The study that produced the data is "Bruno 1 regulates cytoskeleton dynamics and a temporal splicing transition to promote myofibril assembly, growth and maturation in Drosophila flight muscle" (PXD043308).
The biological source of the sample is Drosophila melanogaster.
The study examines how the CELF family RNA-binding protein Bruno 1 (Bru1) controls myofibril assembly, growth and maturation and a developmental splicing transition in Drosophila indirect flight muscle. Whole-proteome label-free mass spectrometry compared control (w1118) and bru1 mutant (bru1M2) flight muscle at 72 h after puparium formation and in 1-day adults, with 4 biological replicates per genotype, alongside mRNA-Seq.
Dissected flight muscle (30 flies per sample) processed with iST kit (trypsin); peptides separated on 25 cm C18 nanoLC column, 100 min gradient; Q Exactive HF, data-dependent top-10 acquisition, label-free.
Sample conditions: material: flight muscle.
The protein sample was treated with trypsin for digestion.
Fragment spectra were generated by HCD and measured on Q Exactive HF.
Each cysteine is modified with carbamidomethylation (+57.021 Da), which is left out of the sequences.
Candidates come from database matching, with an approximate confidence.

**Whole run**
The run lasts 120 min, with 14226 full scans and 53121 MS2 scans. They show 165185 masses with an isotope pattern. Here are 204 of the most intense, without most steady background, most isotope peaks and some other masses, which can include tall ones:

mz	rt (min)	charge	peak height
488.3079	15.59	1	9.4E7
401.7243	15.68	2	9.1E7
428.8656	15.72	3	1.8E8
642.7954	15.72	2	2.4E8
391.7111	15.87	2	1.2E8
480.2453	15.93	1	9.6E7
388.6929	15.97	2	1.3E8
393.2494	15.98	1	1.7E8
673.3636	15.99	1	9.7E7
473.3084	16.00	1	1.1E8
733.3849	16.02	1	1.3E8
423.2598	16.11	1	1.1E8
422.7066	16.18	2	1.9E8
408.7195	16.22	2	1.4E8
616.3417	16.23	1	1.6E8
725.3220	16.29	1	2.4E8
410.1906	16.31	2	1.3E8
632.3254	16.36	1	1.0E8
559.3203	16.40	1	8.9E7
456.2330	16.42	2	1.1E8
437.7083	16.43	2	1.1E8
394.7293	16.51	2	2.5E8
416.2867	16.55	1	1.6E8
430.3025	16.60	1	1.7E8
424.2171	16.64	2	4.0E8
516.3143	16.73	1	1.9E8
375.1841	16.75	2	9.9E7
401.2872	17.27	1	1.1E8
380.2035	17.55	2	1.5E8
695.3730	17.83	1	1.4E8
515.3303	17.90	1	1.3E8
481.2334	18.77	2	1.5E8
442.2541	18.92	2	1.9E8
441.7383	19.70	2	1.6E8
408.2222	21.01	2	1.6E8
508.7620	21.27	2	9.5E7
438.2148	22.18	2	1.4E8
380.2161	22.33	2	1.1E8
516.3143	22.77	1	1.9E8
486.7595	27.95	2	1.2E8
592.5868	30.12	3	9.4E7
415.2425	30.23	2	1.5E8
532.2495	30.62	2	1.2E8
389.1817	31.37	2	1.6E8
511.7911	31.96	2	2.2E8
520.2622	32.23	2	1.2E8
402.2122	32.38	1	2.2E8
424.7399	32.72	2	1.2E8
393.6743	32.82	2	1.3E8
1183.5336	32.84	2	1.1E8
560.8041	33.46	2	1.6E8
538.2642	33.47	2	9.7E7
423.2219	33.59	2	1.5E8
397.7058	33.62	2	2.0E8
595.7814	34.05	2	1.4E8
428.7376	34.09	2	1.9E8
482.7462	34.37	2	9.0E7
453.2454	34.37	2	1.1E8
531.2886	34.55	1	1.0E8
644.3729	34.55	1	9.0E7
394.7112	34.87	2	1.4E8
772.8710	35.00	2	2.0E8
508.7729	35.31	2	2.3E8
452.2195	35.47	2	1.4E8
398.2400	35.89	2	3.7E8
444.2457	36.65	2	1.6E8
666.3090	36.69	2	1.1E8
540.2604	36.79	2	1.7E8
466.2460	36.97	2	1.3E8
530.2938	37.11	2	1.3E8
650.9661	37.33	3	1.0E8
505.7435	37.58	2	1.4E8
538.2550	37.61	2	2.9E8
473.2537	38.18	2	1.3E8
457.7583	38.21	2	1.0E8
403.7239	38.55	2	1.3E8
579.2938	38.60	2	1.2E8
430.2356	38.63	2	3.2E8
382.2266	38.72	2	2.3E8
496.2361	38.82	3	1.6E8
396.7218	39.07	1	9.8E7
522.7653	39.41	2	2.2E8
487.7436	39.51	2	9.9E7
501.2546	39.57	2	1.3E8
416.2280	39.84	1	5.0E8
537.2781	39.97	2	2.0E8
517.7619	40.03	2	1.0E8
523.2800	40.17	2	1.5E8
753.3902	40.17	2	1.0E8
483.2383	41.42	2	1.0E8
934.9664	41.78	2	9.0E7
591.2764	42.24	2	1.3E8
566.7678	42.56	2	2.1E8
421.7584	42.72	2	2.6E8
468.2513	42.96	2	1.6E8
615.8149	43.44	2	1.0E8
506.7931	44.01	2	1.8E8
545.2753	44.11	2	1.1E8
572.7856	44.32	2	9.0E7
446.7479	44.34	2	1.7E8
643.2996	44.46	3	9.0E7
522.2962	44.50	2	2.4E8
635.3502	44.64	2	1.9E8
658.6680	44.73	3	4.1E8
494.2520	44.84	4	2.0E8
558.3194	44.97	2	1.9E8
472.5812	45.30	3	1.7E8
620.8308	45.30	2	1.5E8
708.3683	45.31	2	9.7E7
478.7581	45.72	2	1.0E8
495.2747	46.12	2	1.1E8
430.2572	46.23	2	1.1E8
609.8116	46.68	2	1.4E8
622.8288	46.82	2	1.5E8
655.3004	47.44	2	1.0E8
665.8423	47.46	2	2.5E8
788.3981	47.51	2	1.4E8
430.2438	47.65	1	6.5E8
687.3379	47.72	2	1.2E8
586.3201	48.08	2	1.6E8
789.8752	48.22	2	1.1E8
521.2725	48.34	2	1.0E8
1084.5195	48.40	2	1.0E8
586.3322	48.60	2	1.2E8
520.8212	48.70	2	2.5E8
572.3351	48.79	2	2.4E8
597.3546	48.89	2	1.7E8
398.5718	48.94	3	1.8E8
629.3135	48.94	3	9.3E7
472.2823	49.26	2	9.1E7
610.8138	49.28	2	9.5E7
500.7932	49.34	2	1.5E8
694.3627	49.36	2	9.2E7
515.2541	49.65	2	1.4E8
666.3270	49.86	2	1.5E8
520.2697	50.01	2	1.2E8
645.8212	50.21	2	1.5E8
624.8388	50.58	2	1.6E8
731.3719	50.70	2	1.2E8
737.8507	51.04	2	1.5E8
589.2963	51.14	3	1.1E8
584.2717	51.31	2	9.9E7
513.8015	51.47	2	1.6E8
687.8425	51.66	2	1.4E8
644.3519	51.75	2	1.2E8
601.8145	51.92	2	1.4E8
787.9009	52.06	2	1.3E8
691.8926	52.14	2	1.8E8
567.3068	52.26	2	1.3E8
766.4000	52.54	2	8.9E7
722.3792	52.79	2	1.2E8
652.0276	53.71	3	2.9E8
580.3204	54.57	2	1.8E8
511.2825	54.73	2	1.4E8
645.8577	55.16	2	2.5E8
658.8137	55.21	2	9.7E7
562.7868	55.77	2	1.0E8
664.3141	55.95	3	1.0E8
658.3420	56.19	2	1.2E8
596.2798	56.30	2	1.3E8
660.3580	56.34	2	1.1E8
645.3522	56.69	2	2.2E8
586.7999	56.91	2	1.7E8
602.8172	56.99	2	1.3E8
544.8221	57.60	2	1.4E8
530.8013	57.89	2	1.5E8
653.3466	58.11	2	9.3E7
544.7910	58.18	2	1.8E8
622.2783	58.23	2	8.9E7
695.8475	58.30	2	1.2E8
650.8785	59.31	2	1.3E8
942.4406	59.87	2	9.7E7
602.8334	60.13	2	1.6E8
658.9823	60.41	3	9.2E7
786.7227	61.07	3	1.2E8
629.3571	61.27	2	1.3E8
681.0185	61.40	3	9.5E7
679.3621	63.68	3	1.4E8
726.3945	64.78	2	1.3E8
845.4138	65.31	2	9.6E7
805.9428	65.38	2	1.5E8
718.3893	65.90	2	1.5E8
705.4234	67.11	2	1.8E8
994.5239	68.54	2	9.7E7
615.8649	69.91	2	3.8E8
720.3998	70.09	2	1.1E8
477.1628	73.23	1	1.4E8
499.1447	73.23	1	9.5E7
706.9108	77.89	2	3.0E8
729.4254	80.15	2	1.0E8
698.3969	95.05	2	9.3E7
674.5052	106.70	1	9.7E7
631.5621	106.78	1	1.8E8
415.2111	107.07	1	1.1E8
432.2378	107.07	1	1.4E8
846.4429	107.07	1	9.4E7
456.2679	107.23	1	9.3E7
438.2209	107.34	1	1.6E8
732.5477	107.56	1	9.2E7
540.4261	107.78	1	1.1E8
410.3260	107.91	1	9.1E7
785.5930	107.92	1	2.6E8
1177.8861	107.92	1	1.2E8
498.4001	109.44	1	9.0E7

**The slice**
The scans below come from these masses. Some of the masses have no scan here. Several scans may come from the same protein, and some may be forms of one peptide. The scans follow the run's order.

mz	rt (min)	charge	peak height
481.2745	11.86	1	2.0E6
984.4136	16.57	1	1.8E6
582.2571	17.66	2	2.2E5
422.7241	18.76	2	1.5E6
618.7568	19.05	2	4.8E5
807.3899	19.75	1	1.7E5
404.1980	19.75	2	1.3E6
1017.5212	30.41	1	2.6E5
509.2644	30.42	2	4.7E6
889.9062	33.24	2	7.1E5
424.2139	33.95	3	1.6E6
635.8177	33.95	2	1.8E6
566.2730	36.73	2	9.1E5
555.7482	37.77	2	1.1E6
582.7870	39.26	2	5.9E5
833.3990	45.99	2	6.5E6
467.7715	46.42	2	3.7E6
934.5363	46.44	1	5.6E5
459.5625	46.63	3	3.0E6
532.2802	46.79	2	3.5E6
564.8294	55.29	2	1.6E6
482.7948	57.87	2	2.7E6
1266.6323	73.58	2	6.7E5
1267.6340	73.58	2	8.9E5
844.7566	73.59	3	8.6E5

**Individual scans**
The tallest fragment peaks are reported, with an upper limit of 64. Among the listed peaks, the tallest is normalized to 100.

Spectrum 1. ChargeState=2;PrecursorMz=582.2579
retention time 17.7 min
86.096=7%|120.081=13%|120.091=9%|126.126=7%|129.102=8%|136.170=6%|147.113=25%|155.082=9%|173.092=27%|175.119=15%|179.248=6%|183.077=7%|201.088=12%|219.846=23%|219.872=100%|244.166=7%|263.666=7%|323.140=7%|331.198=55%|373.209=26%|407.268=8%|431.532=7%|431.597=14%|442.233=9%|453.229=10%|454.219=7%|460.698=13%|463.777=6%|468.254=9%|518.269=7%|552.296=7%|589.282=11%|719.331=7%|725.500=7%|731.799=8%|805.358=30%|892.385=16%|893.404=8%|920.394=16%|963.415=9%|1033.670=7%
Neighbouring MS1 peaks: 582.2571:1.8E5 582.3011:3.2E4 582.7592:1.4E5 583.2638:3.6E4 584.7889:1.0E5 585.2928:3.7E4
Peaks accounted for: {"y1+": 147.113, "y3+": 331.198, "y5+": 589.282, "y7+": 805.358, "y8+": 892.385, "b2+": 201.088, "y1-H2O+": 129.102, "y4-H2O+": 442.233, "b2-H2O+": 183.077, "a2+": 173.092}
Peptide call: EAASSEEEPSK
Match confidence: 99%
Lower-ranked matches: none

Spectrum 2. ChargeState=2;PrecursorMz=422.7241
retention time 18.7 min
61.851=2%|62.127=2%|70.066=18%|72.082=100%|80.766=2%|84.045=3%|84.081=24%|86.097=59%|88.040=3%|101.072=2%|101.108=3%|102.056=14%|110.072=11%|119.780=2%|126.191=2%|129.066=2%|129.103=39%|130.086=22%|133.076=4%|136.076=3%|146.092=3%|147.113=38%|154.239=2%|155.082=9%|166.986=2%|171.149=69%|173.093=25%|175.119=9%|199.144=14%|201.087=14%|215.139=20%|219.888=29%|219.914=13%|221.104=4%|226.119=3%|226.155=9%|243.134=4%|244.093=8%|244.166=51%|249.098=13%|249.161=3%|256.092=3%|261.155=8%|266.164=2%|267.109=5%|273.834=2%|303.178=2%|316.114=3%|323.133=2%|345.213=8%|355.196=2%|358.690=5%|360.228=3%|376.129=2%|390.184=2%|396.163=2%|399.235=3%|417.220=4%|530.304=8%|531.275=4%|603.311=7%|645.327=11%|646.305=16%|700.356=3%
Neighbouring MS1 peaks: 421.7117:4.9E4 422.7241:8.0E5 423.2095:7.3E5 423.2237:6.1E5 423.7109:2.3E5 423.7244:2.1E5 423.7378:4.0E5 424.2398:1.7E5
Peaks accounted for: {"y1+": 147.113, "y2+": 244.166, "y5+": 531.275, "y6+": 646.305, "b2+": 199.144, "y1-H2O+": 129.103, "y1-NH3+": 130.086, "y2-H2O+": 226.155, "y3-H2O+": 355.196, "a2+": 171.149, "Imm-P": 70.066, "Imm-V": 72.082, "Imm-E-H2O": 84.045, "Imm-K-NH3": 84.081, "Imm-D": 88.040, "Imm-K": 101.108, "Imm-E": 102.056}
Peptide call: VVDSAEPK
Match confidence: 50%
Lower-ranked matches: none
Looks chimeric with: AEDLNQR (2+, m/z 423.21): y1+ 175.119, b2+ 201.087, y2+ 303.178, b3+ 316.114, y3+ 417.220, y4+ 530.304, y5+ 645.327

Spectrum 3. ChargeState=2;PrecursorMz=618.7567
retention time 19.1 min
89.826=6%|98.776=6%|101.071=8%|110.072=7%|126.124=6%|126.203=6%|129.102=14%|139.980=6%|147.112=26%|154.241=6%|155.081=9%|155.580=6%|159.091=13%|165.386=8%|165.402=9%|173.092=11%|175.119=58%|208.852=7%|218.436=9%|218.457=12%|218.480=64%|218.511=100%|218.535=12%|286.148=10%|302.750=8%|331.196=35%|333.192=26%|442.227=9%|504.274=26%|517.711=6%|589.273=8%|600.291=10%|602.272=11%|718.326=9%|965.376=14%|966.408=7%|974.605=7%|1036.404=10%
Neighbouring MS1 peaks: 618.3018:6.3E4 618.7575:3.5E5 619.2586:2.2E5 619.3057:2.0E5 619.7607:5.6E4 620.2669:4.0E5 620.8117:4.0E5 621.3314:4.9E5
Peaks accounted for: {"y1+": 147.112, "y3+": 331.196, "y5+": 589.273, "y6+": 718.326, "y8+": 965.376, "y9+": 1036.404, "y1-H2O+": 129.102, "y4-H2O+": 442.227, "a2+": 173.092}
Peptide call: EAASCEEEPSK
Match confidence: 99%
Lower-ranked matches: none

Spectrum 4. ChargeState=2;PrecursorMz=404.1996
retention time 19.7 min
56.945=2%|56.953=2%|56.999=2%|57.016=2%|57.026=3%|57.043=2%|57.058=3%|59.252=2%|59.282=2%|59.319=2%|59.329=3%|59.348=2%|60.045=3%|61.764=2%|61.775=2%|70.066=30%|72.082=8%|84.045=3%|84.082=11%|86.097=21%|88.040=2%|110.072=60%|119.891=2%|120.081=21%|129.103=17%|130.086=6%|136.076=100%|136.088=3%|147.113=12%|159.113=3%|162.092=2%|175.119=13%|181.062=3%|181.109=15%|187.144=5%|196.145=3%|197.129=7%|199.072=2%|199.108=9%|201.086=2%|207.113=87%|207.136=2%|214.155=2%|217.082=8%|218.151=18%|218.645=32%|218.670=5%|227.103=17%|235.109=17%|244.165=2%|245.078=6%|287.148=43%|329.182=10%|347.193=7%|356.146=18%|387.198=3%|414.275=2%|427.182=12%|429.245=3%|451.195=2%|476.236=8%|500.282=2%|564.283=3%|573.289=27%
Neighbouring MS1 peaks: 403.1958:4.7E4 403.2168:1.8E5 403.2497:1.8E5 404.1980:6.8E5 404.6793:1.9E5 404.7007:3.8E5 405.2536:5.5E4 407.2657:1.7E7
Peaks accounted for: {"y1+": 147.113, "y2+": 218.151, "y3+": 347.193, "y4+": 476.236, "y5+": 573.289, "y5++": 287.148, "b2+": 235.109, "y1-H2O+": 129.103, "y1-NH3+": 130.086, "y3-H2O+": 329.182, "a2+": 207.113, "int. PE-CO": 199.108, "int. EA": 201.086, "int. PE": 227.103, "int. PEE": 356.146, "int. APEE": 427.182, "Imm-P": 70.066, "Imm-E-H2O": 84.045, "Imm-K-NH3": 84.082, "Imm-Y": 136.076}
Peptide call: YAPEEAK
Match confidence: 99%
Lower-ranked matches: none

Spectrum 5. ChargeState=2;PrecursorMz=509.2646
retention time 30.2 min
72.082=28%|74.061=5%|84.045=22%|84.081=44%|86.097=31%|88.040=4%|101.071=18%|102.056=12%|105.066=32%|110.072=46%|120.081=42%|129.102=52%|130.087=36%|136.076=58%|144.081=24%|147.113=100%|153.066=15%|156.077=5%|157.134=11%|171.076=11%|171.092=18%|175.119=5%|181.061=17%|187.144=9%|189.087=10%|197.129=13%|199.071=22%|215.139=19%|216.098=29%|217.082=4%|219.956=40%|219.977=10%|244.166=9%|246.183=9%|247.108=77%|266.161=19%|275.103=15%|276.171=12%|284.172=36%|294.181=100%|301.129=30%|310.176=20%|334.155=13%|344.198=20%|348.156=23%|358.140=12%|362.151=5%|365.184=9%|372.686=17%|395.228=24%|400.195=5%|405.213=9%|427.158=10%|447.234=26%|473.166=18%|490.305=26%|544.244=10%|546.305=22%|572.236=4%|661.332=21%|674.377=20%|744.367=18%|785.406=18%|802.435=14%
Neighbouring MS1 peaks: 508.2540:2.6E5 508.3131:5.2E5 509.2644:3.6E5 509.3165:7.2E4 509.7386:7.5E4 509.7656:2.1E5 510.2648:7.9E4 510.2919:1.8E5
Peaks accounted for: {"y1+": 147.113, "y2+": 246.183, "y6+": 674.377, "y7+": 802.435, "b2+": 216.098, "y1-H2O+": 129.102, "y1-NH3+": 130.087, "y7-NH3+": 785.406, "b2-NH3+": 199.071, "Imm-V": 72.082, "Imm-E-H2O": 84.045, "Imm-K-NH3": 84.081, "Imm-L/I": 86.097, "Imm-Q": 101.071, "Imm-E": 102.056}
Peptide call: SQQGEELVK
Match confidence: 98%
Lower-ranked matches: none

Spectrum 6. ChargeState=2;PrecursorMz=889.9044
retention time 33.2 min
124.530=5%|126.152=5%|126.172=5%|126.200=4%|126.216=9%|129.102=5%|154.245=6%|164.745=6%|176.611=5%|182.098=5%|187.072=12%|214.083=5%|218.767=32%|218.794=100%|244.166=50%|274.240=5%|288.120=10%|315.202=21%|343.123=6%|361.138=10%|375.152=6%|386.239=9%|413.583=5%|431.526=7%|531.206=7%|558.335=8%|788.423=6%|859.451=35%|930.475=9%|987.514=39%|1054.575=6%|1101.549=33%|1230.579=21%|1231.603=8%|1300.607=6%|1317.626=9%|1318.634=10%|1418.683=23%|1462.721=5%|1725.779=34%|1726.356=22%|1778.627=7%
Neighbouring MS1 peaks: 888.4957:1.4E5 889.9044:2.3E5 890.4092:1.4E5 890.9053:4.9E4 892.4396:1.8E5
Peaks accounted for: {"y2+": 244.166, "y3+": 315.202, "y4+": 386.239, "y6+": 558.335, "y8+": 788.423, "y9+": 859.451, "y10+": 930.475, "y11+": 987.514, "y12+": 1101.549, "y13+": 1230.579, "y14+": 1317.626, "y15+": 1418.683, "b4+": 361.138, "y1-H2O+": 129.102, "y14-NH3+": 1300.607, "b3-H2O+": 214.083, "b4-H2O+": 343.123, "b6-H2O+": 531.206, "int. GE": 187.072, "int. GET": 288.120, "int. SGET": 375.152, "y14+ M+1": 1318.634}
Peptide call: SSGETSENGAATETAAAPK
Match confidence: 99%
Lower-ranked matches: none

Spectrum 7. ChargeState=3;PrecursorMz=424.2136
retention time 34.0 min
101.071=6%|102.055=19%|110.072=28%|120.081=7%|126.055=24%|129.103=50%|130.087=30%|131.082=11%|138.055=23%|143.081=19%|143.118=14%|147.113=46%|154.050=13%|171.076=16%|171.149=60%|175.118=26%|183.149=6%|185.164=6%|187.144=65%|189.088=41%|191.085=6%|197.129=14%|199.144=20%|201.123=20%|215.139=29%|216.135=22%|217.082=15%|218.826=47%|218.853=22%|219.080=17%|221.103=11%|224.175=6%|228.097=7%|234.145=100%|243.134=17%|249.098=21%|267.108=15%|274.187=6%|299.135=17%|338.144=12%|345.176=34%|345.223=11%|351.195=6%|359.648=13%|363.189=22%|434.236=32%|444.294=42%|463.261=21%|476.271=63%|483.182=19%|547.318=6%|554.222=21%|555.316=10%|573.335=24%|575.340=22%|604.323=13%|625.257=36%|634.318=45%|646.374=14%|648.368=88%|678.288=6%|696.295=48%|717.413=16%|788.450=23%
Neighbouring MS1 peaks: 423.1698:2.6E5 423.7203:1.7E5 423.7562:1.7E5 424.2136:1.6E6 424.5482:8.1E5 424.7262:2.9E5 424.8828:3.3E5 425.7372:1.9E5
Peaks accounted for: {"y1+": 147.113, "y2+": 234.145, "y3+": 363.189, "y4+": 476.271, "y5+": 575.340, "y6+": 646.374, "y7+": 717.413, "y8+": 788.450, "y9++": 463.261, "b2+": 217.082, "b4+": 483.182, "b5+": 554.222, "b6+": 625.257, "b7+": 696.295, "y1-H2O+": 129.103, "y1-NH3+": 130.087, "y2-H2O+": 216.135, "y3-H2O+": 345.176, "b7-H2O+": 678.288, "a2+": 189.088, "int. EHA": 338.144, "Imm-E": 102.055, "Imm-H": 110.072}
Peptide call: SEEHAAAVLESK
Match confidence: 99%
Lower-ranked matches: none

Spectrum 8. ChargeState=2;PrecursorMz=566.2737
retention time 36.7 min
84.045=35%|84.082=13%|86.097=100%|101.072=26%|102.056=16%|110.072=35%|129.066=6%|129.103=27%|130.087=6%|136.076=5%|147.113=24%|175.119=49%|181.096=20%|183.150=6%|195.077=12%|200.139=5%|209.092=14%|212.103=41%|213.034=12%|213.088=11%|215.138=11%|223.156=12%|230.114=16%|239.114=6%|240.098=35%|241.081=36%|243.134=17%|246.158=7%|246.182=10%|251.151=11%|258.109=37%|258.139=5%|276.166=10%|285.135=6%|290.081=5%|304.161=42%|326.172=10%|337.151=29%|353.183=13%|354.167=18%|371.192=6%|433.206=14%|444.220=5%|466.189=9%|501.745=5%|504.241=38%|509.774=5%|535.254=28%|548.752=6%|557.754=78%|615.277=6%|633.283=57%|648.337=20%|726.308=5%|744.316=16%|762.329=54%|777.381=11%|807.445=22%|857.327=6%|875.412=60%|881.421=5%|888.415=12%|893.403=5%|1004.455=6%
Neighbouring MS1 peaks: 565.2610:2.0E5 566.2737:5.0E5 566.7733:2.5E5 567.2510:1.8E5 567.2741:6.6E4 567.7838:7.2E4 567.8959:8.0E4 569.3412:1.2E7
Peaks accounted for: {"y1+": 147.113, "y2+": 246.182, "y4+": 535.254, "y5+": 648.337, "y6+": 777.381, "y8++": 501.745, "y1-H2O+": 129.103, "y1-NH3+": 130.087, "y7-NH3+": 888.415, "y7-H2O++": 444.220, "b2-H2O+": 209.092, "b3-H2O+": 337.151, "b4-H2O+": 466.189, "a1+": 102.056, "p-NH3++": 557.754, "int. QEI-H2O": 353.183, "int. QEI": 371.192, "Imm-E-H2O": 84.045, "Imm-K-NH3": 84.082, "Imm-L/I": 86.097, "Imm-Q": 101.072}
Peptide call: EPQEICEVK
Match confidence: 95%
Lower-ranked matches: none

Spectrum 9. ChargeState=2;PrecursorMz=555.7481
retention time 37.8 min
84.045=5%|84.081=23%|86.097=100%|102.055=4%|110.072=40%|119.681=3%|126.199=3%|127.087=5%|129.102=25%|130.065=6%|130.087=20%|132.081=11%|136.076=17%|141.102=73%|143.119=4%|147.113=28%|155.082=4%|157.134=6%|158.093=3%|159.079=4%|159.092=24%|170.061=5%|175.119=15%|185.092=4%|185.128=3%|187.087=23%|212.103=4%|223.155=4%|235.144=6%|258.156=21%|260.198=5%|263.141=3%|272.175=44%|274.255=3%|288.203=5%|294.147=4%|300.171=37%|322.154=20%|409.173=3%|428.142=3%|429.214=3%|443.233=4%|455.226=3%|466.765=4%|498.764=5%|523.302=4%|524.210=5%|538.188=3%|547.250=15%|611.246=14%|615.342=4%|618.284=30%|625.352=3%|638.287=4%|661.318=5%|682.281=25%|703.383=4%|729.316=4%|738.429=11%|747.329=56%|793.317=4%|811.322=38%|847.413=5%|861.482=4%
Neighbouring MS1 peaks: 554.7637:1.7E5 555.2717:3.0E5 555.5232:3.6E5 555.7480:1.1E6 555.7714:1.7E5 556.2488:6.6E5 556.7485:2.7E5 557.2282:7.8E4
Peaks accounted for: {"y1+": 175.119, "y2+": 322.154, "y4+": 524.210, "y5+": 611.246, "y6+": 682.281, "y7+": 811.322, "b2+": 300.171, "b3+": 429.214, "y1-NH3+": 158.093, "y2-CH4SO+": 258.156, "y5-CH4SO+": 547.250, "y6-CH4SO+": 618.284, "y7-CH4SO+": 747.329, "y7-H2O+": 793.317, "a2+": 272.175, "Imm-E-H2O": 84.045, "Imm-L/I": 86.097, "Imm-E": 102.055, "Imm-W": 159.092}
Peptide call: LWEASSDM[Oxidation]R
Match confidence: 99%
Lower-ranked matches: none

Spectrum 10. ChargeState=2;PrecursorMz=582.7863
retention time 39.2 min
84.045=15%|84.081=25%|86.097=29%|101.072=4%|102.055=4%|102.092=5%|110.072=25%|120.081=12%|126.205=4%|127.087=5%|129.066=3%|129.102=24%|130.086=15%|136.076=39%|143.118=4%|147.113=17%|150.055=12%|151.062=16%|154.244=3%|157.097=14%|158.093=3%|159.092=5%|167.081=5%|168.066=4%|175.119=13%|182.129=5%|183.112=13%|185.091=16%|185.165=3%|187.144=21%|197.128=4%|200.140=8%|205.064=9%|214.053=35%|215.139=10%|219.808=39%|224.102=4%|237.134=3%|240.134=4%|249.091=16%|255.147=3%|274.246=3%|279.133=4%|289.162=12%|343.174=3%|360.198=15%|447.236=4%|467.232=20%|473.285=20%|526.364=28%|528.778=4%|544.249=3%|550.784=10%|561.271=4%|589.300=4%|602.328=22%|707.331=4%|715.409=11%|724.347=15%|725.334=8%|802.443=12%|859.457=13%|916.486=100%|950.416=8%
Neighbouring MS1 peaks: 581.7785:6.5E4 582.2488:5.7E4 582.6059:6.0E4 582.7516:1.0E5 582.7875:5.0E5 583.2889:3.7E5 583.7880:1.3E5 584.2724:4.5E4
Peaks accounted for: {"y1+": 175.119, "y3+": 289.162, "y4+": 360.198, "y5+": 473.285, "y6+": 602.328, "y7+": 715.409, "y8+": 802.443, "y9+": 859.457, "y10+": 916.486, "b2+": 249.091, "y1-NH3+": 158.093, "y4-NH3+": 343.174, "b2-CH4SO+": 185.091, "Imm-E-H2O": 84.045, "Imm-L/I": 86.097, "Imm-E": 102.055}
Peptide call: TM[Oxidation]GGSLELAGGR
Match confidence: 99%
Lower-ranked matches: none

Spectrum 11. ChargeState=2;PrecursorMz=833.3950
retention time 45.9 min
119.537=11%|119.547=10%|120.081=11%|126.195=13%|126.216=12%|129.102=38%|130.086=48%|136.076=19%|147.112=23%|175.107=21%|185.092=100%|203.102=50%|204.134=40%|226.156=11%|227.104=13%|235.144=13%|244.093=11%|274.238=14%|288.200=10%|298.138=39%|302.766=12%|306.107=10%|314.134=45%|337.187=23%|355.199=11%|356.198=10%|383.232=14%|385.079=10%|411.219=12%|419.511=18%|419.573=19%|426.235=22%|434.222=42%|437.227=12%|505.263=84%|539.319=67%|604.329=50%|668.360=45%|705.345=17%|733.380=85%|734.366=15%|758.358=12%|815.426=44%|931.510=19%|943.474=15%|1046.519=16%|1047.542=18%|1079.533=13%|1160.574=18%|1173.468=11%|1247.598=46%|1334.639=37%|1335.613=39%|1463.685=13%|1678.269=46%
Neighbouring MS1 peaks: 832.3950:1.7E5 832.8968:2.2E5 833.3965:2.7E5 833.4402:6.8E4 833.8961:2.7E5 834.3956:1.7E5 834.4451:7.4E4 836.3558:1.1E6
Peaks accounted for: {"y1+": 147.112, "y2+": 204.134, "y4+": 434.222, "y5+": 505.263, "y6+": 604.329, "y7+": 733.380, "y9+": 931.510, "y10+": 1046.519, "y11+": 1160.574, "y12+": 1247.598, "y13+": 1334.639, "y14+": 1463.685, "b2+": 203.102, "y1-H2O+": 129.102, "y1-NH3+": 130.086, "y8-NH3+": 815.426, "b2-H2O+": 185.092, "b3-H2O+": 314.134, "a2+": 175.107}
Peptide call: TTESSNDVVEVATEGK
Match confidence: 99%
Lower-ranked matches: none

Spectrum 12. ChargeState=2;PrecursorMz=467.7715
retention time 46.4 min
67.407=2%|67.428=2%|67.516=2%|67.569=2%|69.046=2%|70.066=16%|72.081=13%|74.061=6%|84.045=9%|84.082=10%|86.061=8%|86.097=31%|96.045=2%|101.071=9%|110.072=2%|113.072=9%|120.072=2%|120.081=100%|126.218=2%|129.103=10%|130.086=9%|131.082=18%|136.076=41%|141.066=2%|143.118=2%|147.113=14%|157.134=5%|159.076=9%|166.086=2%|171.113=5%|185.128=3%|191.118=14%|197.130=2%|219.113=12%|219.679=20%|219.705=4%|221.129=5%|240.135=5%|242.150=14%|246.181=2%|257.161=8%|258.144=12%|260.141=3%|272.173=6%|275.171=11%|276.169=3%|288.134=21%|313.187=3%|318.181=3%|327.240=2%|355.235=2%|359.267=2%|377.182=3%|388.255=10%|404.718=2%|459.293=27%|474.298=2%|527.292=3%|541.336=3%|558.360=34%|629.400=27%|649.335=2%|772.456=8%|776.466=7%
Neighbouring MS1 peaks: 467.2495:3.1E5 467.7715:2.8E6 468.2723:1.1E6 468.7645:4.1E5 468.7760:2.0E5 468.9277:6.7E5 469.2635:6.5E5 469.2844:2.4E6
Peaks accounted for: {"y1+": 147.113, "y2+": 275.171, "y3+": 388.255, "y4+": 459.293, "y5+": 558.360, "y6+": 629.400, "y7+": 776.466, "b2+": 159.076, "b4+": 377.182, "y1-H2O+": 129.103, "y1-NH3+": 130.086, "y2-H2O+": 257.161, "y2-NH3+": 258.144, "y5-NH3+": 541.336, "b2-H2O+": 141.066, "b3-H2O+": 288.134, "a2+": 131.082, "int. AV-CO": 143.118, "int. AL-CO": 157.134, "int. AV": 171.113, "int. AL": 185.128, "int. FA-CO": 191.118, "int. FA": 219.113, "int. LQ": 242.150, "int. ALQ": 313.187, "int. FAV": 318.181, "int. AVAL": 355.235, "Imm-V": 72.081, "Imm-T": 74.061, "Imm-Q-NH3": 84.045, "Imm-K-NH3": 84.082, "Imm-L/I": 86.097, "Imm-Q": 101.071, "Imm-F": 120.081}
Peptide call: GTFAVALQK
Match confidence: 99%
Lower-ranked matches: none

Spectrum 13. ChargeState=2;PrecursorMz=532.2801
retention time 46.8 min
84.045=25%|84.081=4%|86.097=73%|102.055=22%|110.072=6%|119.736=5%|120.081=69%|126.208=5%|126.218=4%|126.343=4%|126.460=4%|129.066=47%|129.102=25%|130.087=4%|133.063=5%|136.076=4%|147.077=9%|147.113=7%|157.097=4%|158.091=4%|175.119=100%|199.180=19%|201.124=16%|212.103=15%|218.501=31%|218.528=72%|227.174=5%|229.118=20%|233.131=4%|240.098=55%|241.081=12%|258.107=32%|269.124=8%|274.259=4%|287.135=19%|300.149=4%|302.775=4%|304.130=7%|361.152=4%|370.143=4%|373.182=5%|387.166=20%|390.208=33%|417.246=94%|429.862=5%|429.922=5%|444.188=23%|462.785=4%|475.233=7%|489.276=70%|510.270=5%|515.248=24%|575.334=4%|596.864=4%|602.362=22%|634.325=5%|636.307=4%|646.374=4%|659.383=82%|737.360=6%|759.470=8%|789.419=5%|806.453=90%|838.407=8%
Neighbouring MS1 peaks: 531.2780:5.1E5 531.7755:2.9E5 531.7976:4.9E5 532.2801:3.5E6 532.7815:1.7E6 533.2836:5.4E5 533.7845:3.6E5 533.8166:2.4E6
Peaks accounted for: {"y1+": 175.119, "y3+": 390.208, "y4+": 489.276, "y5+": 602.362, "y6+": 659.383, "y7+": 806.453, "b2+": 258.107, "y1-NH3+": 158.091, "y3-NH3+": 373.182, "y7-NH3+": 789.419, "b2-H2O+": 240.098, "b2-NH3+": 241.081, "b3-H2O+": 387.166, "b4-H2O+": 444.188, "a1+": 102.055, "Imm-E-H2O": 84.045, "Imm-L/I": 86.097, "Imm-F": 120.081}
Peptide call: EQFGLVNTR
Match confidence: 99%
Lower-ranked matches: none

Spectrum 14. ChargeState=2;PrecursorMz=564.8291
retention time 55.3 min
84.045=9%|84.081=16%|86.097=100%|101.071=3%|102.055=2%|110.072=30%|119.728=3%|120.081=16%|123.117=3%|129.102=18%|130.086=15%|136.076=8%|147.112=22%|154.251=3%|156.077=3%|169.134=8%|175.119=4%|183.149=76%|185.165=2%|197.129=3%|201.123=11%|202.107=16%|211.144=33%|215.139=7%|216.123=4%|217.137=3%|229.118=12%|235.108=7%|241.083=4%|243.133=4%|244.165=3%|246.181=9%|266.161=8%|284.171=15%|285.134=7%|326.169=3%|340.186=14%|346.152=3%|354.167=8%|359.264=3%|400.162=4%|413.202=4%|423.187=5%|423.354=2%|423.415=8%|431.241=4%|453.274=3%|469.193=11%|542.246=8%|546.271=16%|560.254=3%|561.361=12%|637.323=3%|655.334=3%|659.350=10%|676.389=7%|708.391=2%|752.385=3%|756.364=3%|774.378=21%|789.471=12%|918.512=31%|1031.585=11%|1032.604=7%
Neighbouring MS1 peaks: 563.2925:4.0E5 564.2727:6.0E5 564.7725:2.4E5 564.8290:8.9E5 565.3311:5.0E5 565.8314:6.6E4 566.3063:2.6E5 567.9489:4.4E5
Peaks accounted for: {"y1+": 147.112, "y2+": 246.181, "y3+": 359.264, "y5+": 561.361, "y6+": 676.389, "y7+": 789.471, "y8+": 918.512, "b2+": 211.144, "b3+": 340.186, "b4+": 453.274, "y1-H2O+": 129.102, "y1-NH3+": 130.086, "b7-H2O+": 752.385, "a2+": 183.149, "int. TL-H2O": 197.129, "int. ID-CO": 201.123, "int. TL": 215.139, "int. ID": 229.118, "int. LE": 243.133, "Imm-E-H2O": 84.045, "Imm-K-NH3": 84.081, "Imm-L/I": 86.097, "Imm-E": 102.055}
Peptide call: PLEIDTTLVK
Match confidence: 99%
Lower-ranked matches: none

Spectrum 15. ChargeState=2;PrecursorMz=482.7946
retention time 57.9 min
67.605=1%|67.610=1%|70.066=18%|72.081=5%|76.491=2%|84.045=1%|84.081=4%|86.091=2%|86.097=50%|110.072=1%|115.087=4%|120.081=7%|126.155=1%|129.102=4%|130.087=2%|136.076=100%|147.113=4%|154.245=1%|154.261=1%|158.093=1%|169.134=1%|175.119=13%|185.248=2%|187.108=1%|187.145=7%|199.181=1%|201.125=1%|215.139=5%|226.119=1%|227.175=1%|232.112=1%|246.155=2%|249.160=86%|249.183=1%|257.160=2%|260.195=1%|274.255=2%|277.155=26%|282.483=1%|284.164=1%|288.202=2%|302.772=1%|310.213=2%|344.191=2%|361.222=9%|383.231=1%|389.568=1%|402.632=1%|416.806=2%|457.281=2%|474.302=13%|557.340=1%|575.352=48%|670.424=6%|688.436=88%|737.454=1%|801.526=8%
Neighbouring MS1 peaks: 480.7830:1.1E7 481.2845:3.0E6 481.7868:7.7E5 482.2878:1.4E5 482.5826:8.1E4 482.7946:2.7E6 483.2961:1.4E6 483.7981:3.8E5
Peaks accounted for: {"y1+": 175.119, "y3+": 361.222, "y4+": 474.302, "y5+": 575.352, "y6+": 688.436, "y7+": 801.526, "b2+": 277.155, "y1-NH3+": 158.093, "y2-NH3+": 257.160, "y3-NH3+": 344.191, "y4-NH3+": 457.281, "y5-H2O+": 557.340, "y6-H2O+": 670.424, "a2+": 249.160, "int. SV": 187.108, "int. LT-CO": 187.145, "int. LL-CO": 199.181, "int. LS": 201.125, "int. LT": 215.139, "int. LL": 227.175, "Imm-V": 72.081, "Imm-L/I": 86.097, "Imm-Y": 136.076}
Peptide call: YLLTLSVR
Match confidence: 99%
Lower-ranked matches: none

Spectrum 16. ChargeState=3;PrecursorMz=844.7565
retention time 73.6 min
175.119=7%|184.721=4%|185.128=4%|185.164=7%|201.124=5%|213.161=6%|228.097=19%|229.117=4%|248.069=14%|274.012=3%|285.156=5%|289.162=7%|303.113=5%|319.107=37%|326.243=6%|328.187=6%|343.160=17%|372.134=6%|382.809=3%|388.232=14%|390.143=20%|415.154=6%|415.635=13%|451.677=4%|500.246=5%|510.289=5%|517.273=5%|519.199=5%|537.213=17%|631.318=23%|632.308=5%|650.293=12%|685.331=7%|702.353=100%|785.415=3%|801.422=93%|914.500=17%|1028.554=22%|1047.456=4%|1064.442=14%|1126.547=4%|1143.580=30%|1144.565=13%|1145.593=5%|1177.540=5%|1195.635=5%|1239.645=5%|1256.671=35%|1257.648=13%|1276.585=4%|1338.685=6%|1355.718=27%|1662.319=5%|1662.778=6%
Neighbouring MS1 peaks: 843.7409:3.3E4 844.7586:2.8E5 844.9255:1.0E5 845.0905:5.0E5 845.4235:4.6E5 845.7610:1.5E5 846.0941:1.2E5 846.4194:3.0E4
Peaks accounted for: {"y1+": 175.119, "y2+": 289.162, "y3+": 388.232, "y4+": 517.273, "y5+": 631.318, "y6+": 702.353, "y7+": 801.422, "y8+": 914.500, "y9+": 1028.554, "y10+": 1143.580, "y11+": 1256.671, "y12+": 1355.718, "b2+": 248.069, "b3+": 319.107, "b4+": 390.143, "b5+": 537.213, "b6+": 650.293, "b10+": 1064.442, "b11+": 1177.540, "b12+": 1276.585, "y4-NH3+": 500.246, "y6-NH3+": 685.331, "y10-NH3+": 1126.547, "y11-NH3+": 1239.645, "y12-NH3+": 1338.685, "b4-H2O+": 372.134, "b5-H2O+": 519.199, "int. IV-CO": 185.164, "int. ID-CO": 201.124, "int. IV": 213.161, "int. ID": 229.117, "int. NGI": 285.156, "int. CAA": 303.113, "int. IVL": 326.243, "int. VLD": 328.187, "int. LDN": 343.160, "int. DQNG": 415.154}
Peptide call: SCAAFIDQNGIVLDNLVANEVNR
Match confidence: 99%
Lower-ranked matches: none

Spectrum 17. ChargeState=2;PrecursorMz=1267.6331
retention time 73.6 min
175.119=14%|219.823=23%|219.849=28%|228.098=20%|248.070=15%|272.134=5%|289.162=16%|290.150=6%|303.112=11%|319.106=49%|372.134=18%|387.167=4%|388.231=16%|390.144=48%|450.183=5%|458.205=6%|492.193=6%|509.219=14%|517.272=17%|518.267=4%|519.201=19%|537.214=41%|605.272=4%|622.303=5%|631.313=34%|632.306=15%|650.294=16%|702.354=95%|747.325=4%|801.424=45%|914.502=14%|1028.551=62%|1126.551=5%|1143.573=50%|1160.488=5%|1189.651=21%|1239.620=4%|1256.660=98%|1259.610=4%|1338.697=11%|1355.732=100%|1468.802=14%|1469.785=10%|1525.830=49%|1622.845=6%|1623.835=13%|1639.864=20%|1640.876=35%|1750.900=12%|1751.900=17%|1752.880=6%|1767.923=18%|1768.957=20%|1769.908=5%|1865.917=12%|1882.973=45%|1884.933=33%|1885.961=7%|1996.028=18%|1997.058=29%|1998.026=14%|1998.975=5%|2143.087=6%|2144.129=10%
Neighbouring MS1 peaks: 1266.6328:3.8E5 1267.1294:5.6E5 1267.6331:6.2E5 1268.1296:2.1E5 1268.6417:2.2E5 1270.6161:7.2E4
Peaks accounted for: {"y1+": 175.119, "y2+": 289.162, "y3+": 388.231, "y4+": 517.272, "y5+": 631.313, "y6+": 702.354, "y7+": 801.424, "y8+": 914.502, "y9+": 1028.551, "y10+": 1143.573, "y11+": 1256.660, "y12+": 1355.732, "y13+": 1468.802, "y14+": 1525.830, "y15+": 1639.864, "y16+": 1767.923, "y17+": 1882.973, "y18+": 1996.028, "y19+": 2143.087, "b2+": 248.070, "b3+": 319.106, "b4+": 390.144, "b5+": 537.214, "b6+": 650.294, "y2-NH3+": 272.134, "y10-NH3+": 1126.551, "y11-NH3+": 1239.620, "y12-NH3+": 1338.697, "y15-NH3+": 1622.845, "y16-NH3+": 1750.900, "y17-NH3+": 1865.917, "b4-H2O+": 372.134, "b5-H2O+": 519.201, "b7-H2O+": 747.325, "b11-NH3+": 1160.488, "b18-NH3+": 1884.933, "b19-NH3+": 1998.975, "a5+": 509.219, "a6+": 622.303, "int. AAF": 290.150, "int. CAA": 303.112, "int. CAAF": 450.183, "y15-NH3+ M+1": 1623.835, "y15+ M+1": 1640.876, "y16-NH3+ M+1": 1751.900}
Peptide call: SCAAFIDQNGIVLDNLVANEVNR at M+2
Match confidence: 99%
Lower-ranked matches: none

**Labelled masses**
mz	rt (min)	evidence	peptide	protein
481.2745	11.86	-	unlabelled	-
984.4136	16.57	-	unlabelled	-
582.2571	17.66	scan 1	EAASSEEEPSK	LD45254p (Q9V9U3)
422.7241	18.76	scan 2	VVDSAEPK (uncertain)	LD45254p (Q9V9U3), if the peptide is right
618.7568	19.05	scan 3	EAASCEEEPSK	a variant or close relative of LD45254p (Q9V9U3)
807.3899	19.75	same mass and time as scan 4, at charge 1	YAPEEAK	LD45254p (Q9V9U3)
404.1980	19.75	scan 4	YAPEEAK	LD45254p (Q9V9U3)
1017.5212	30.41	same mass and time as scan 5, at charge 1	SQQGEELVK	Spase25
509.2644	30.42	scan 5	SQQGEELVK	Spase25
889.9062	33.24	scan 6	SSGETSENGAATETAAAPK	LD45254p (Q9V9U3)
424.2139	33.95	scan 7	SEEHAAAVLESK	LD45254p (Q9V9U3)
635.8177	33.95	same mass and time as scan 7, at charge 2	SEEHAAAVLESK	LD45254p (Q9V9U3)
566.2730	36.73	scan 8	EPQEICEVK	LD45254p (Q9V9U3)
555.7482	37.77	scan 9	LWEASSDM[Oxidation]R	Spase25
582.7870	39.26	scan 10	TM[Oxidation]GGSLELAGGR	LD45254p (Q9V9U3)
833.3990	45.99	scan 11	TTESSNDVVEVATEGK	LD45254p (Q9V9U3)
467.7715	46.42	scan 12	GTFAVALQK	Spase25
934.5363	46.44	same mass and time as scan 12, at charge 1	GTFAVALQK	Spase25
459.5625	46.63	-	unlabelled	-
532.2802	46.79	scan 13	EQFGLVNTR	Spase25
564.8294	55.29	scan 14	PLEIDTTLVK	LD45254p (Q9V9U3)
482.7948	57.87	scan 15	YLLTLSVR	Spase25
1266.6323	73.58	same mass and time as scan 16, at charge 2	SCAAFIDQNGIVLDNLVANEVNR	Spase25
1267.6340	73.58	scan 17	SCAAFIDQNGIVLDNLVANEVNR at M+2	Spase25
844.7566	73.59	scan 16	SCAAFIDQNGIVLDNLVANEVNR	Spase25

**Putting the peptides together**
- Scans 1, 3, 4, 6, 7, 8, 10, 11 and 14: 9 peptides of LD45254p (anon-WO0118547.398, Q9V9U3) or of its close relatives. Scan 2 may belong here too.
- Scans 5, 9, 12, 13, 15, 16 and 17: 6 peptides of Signal peptidase complex subunit 2 (Spase25, Q9VYY2). These scans cover residues 8-16, 46-54, 108-116, 123-131, 137-144 and 159-181 of its 199 residues.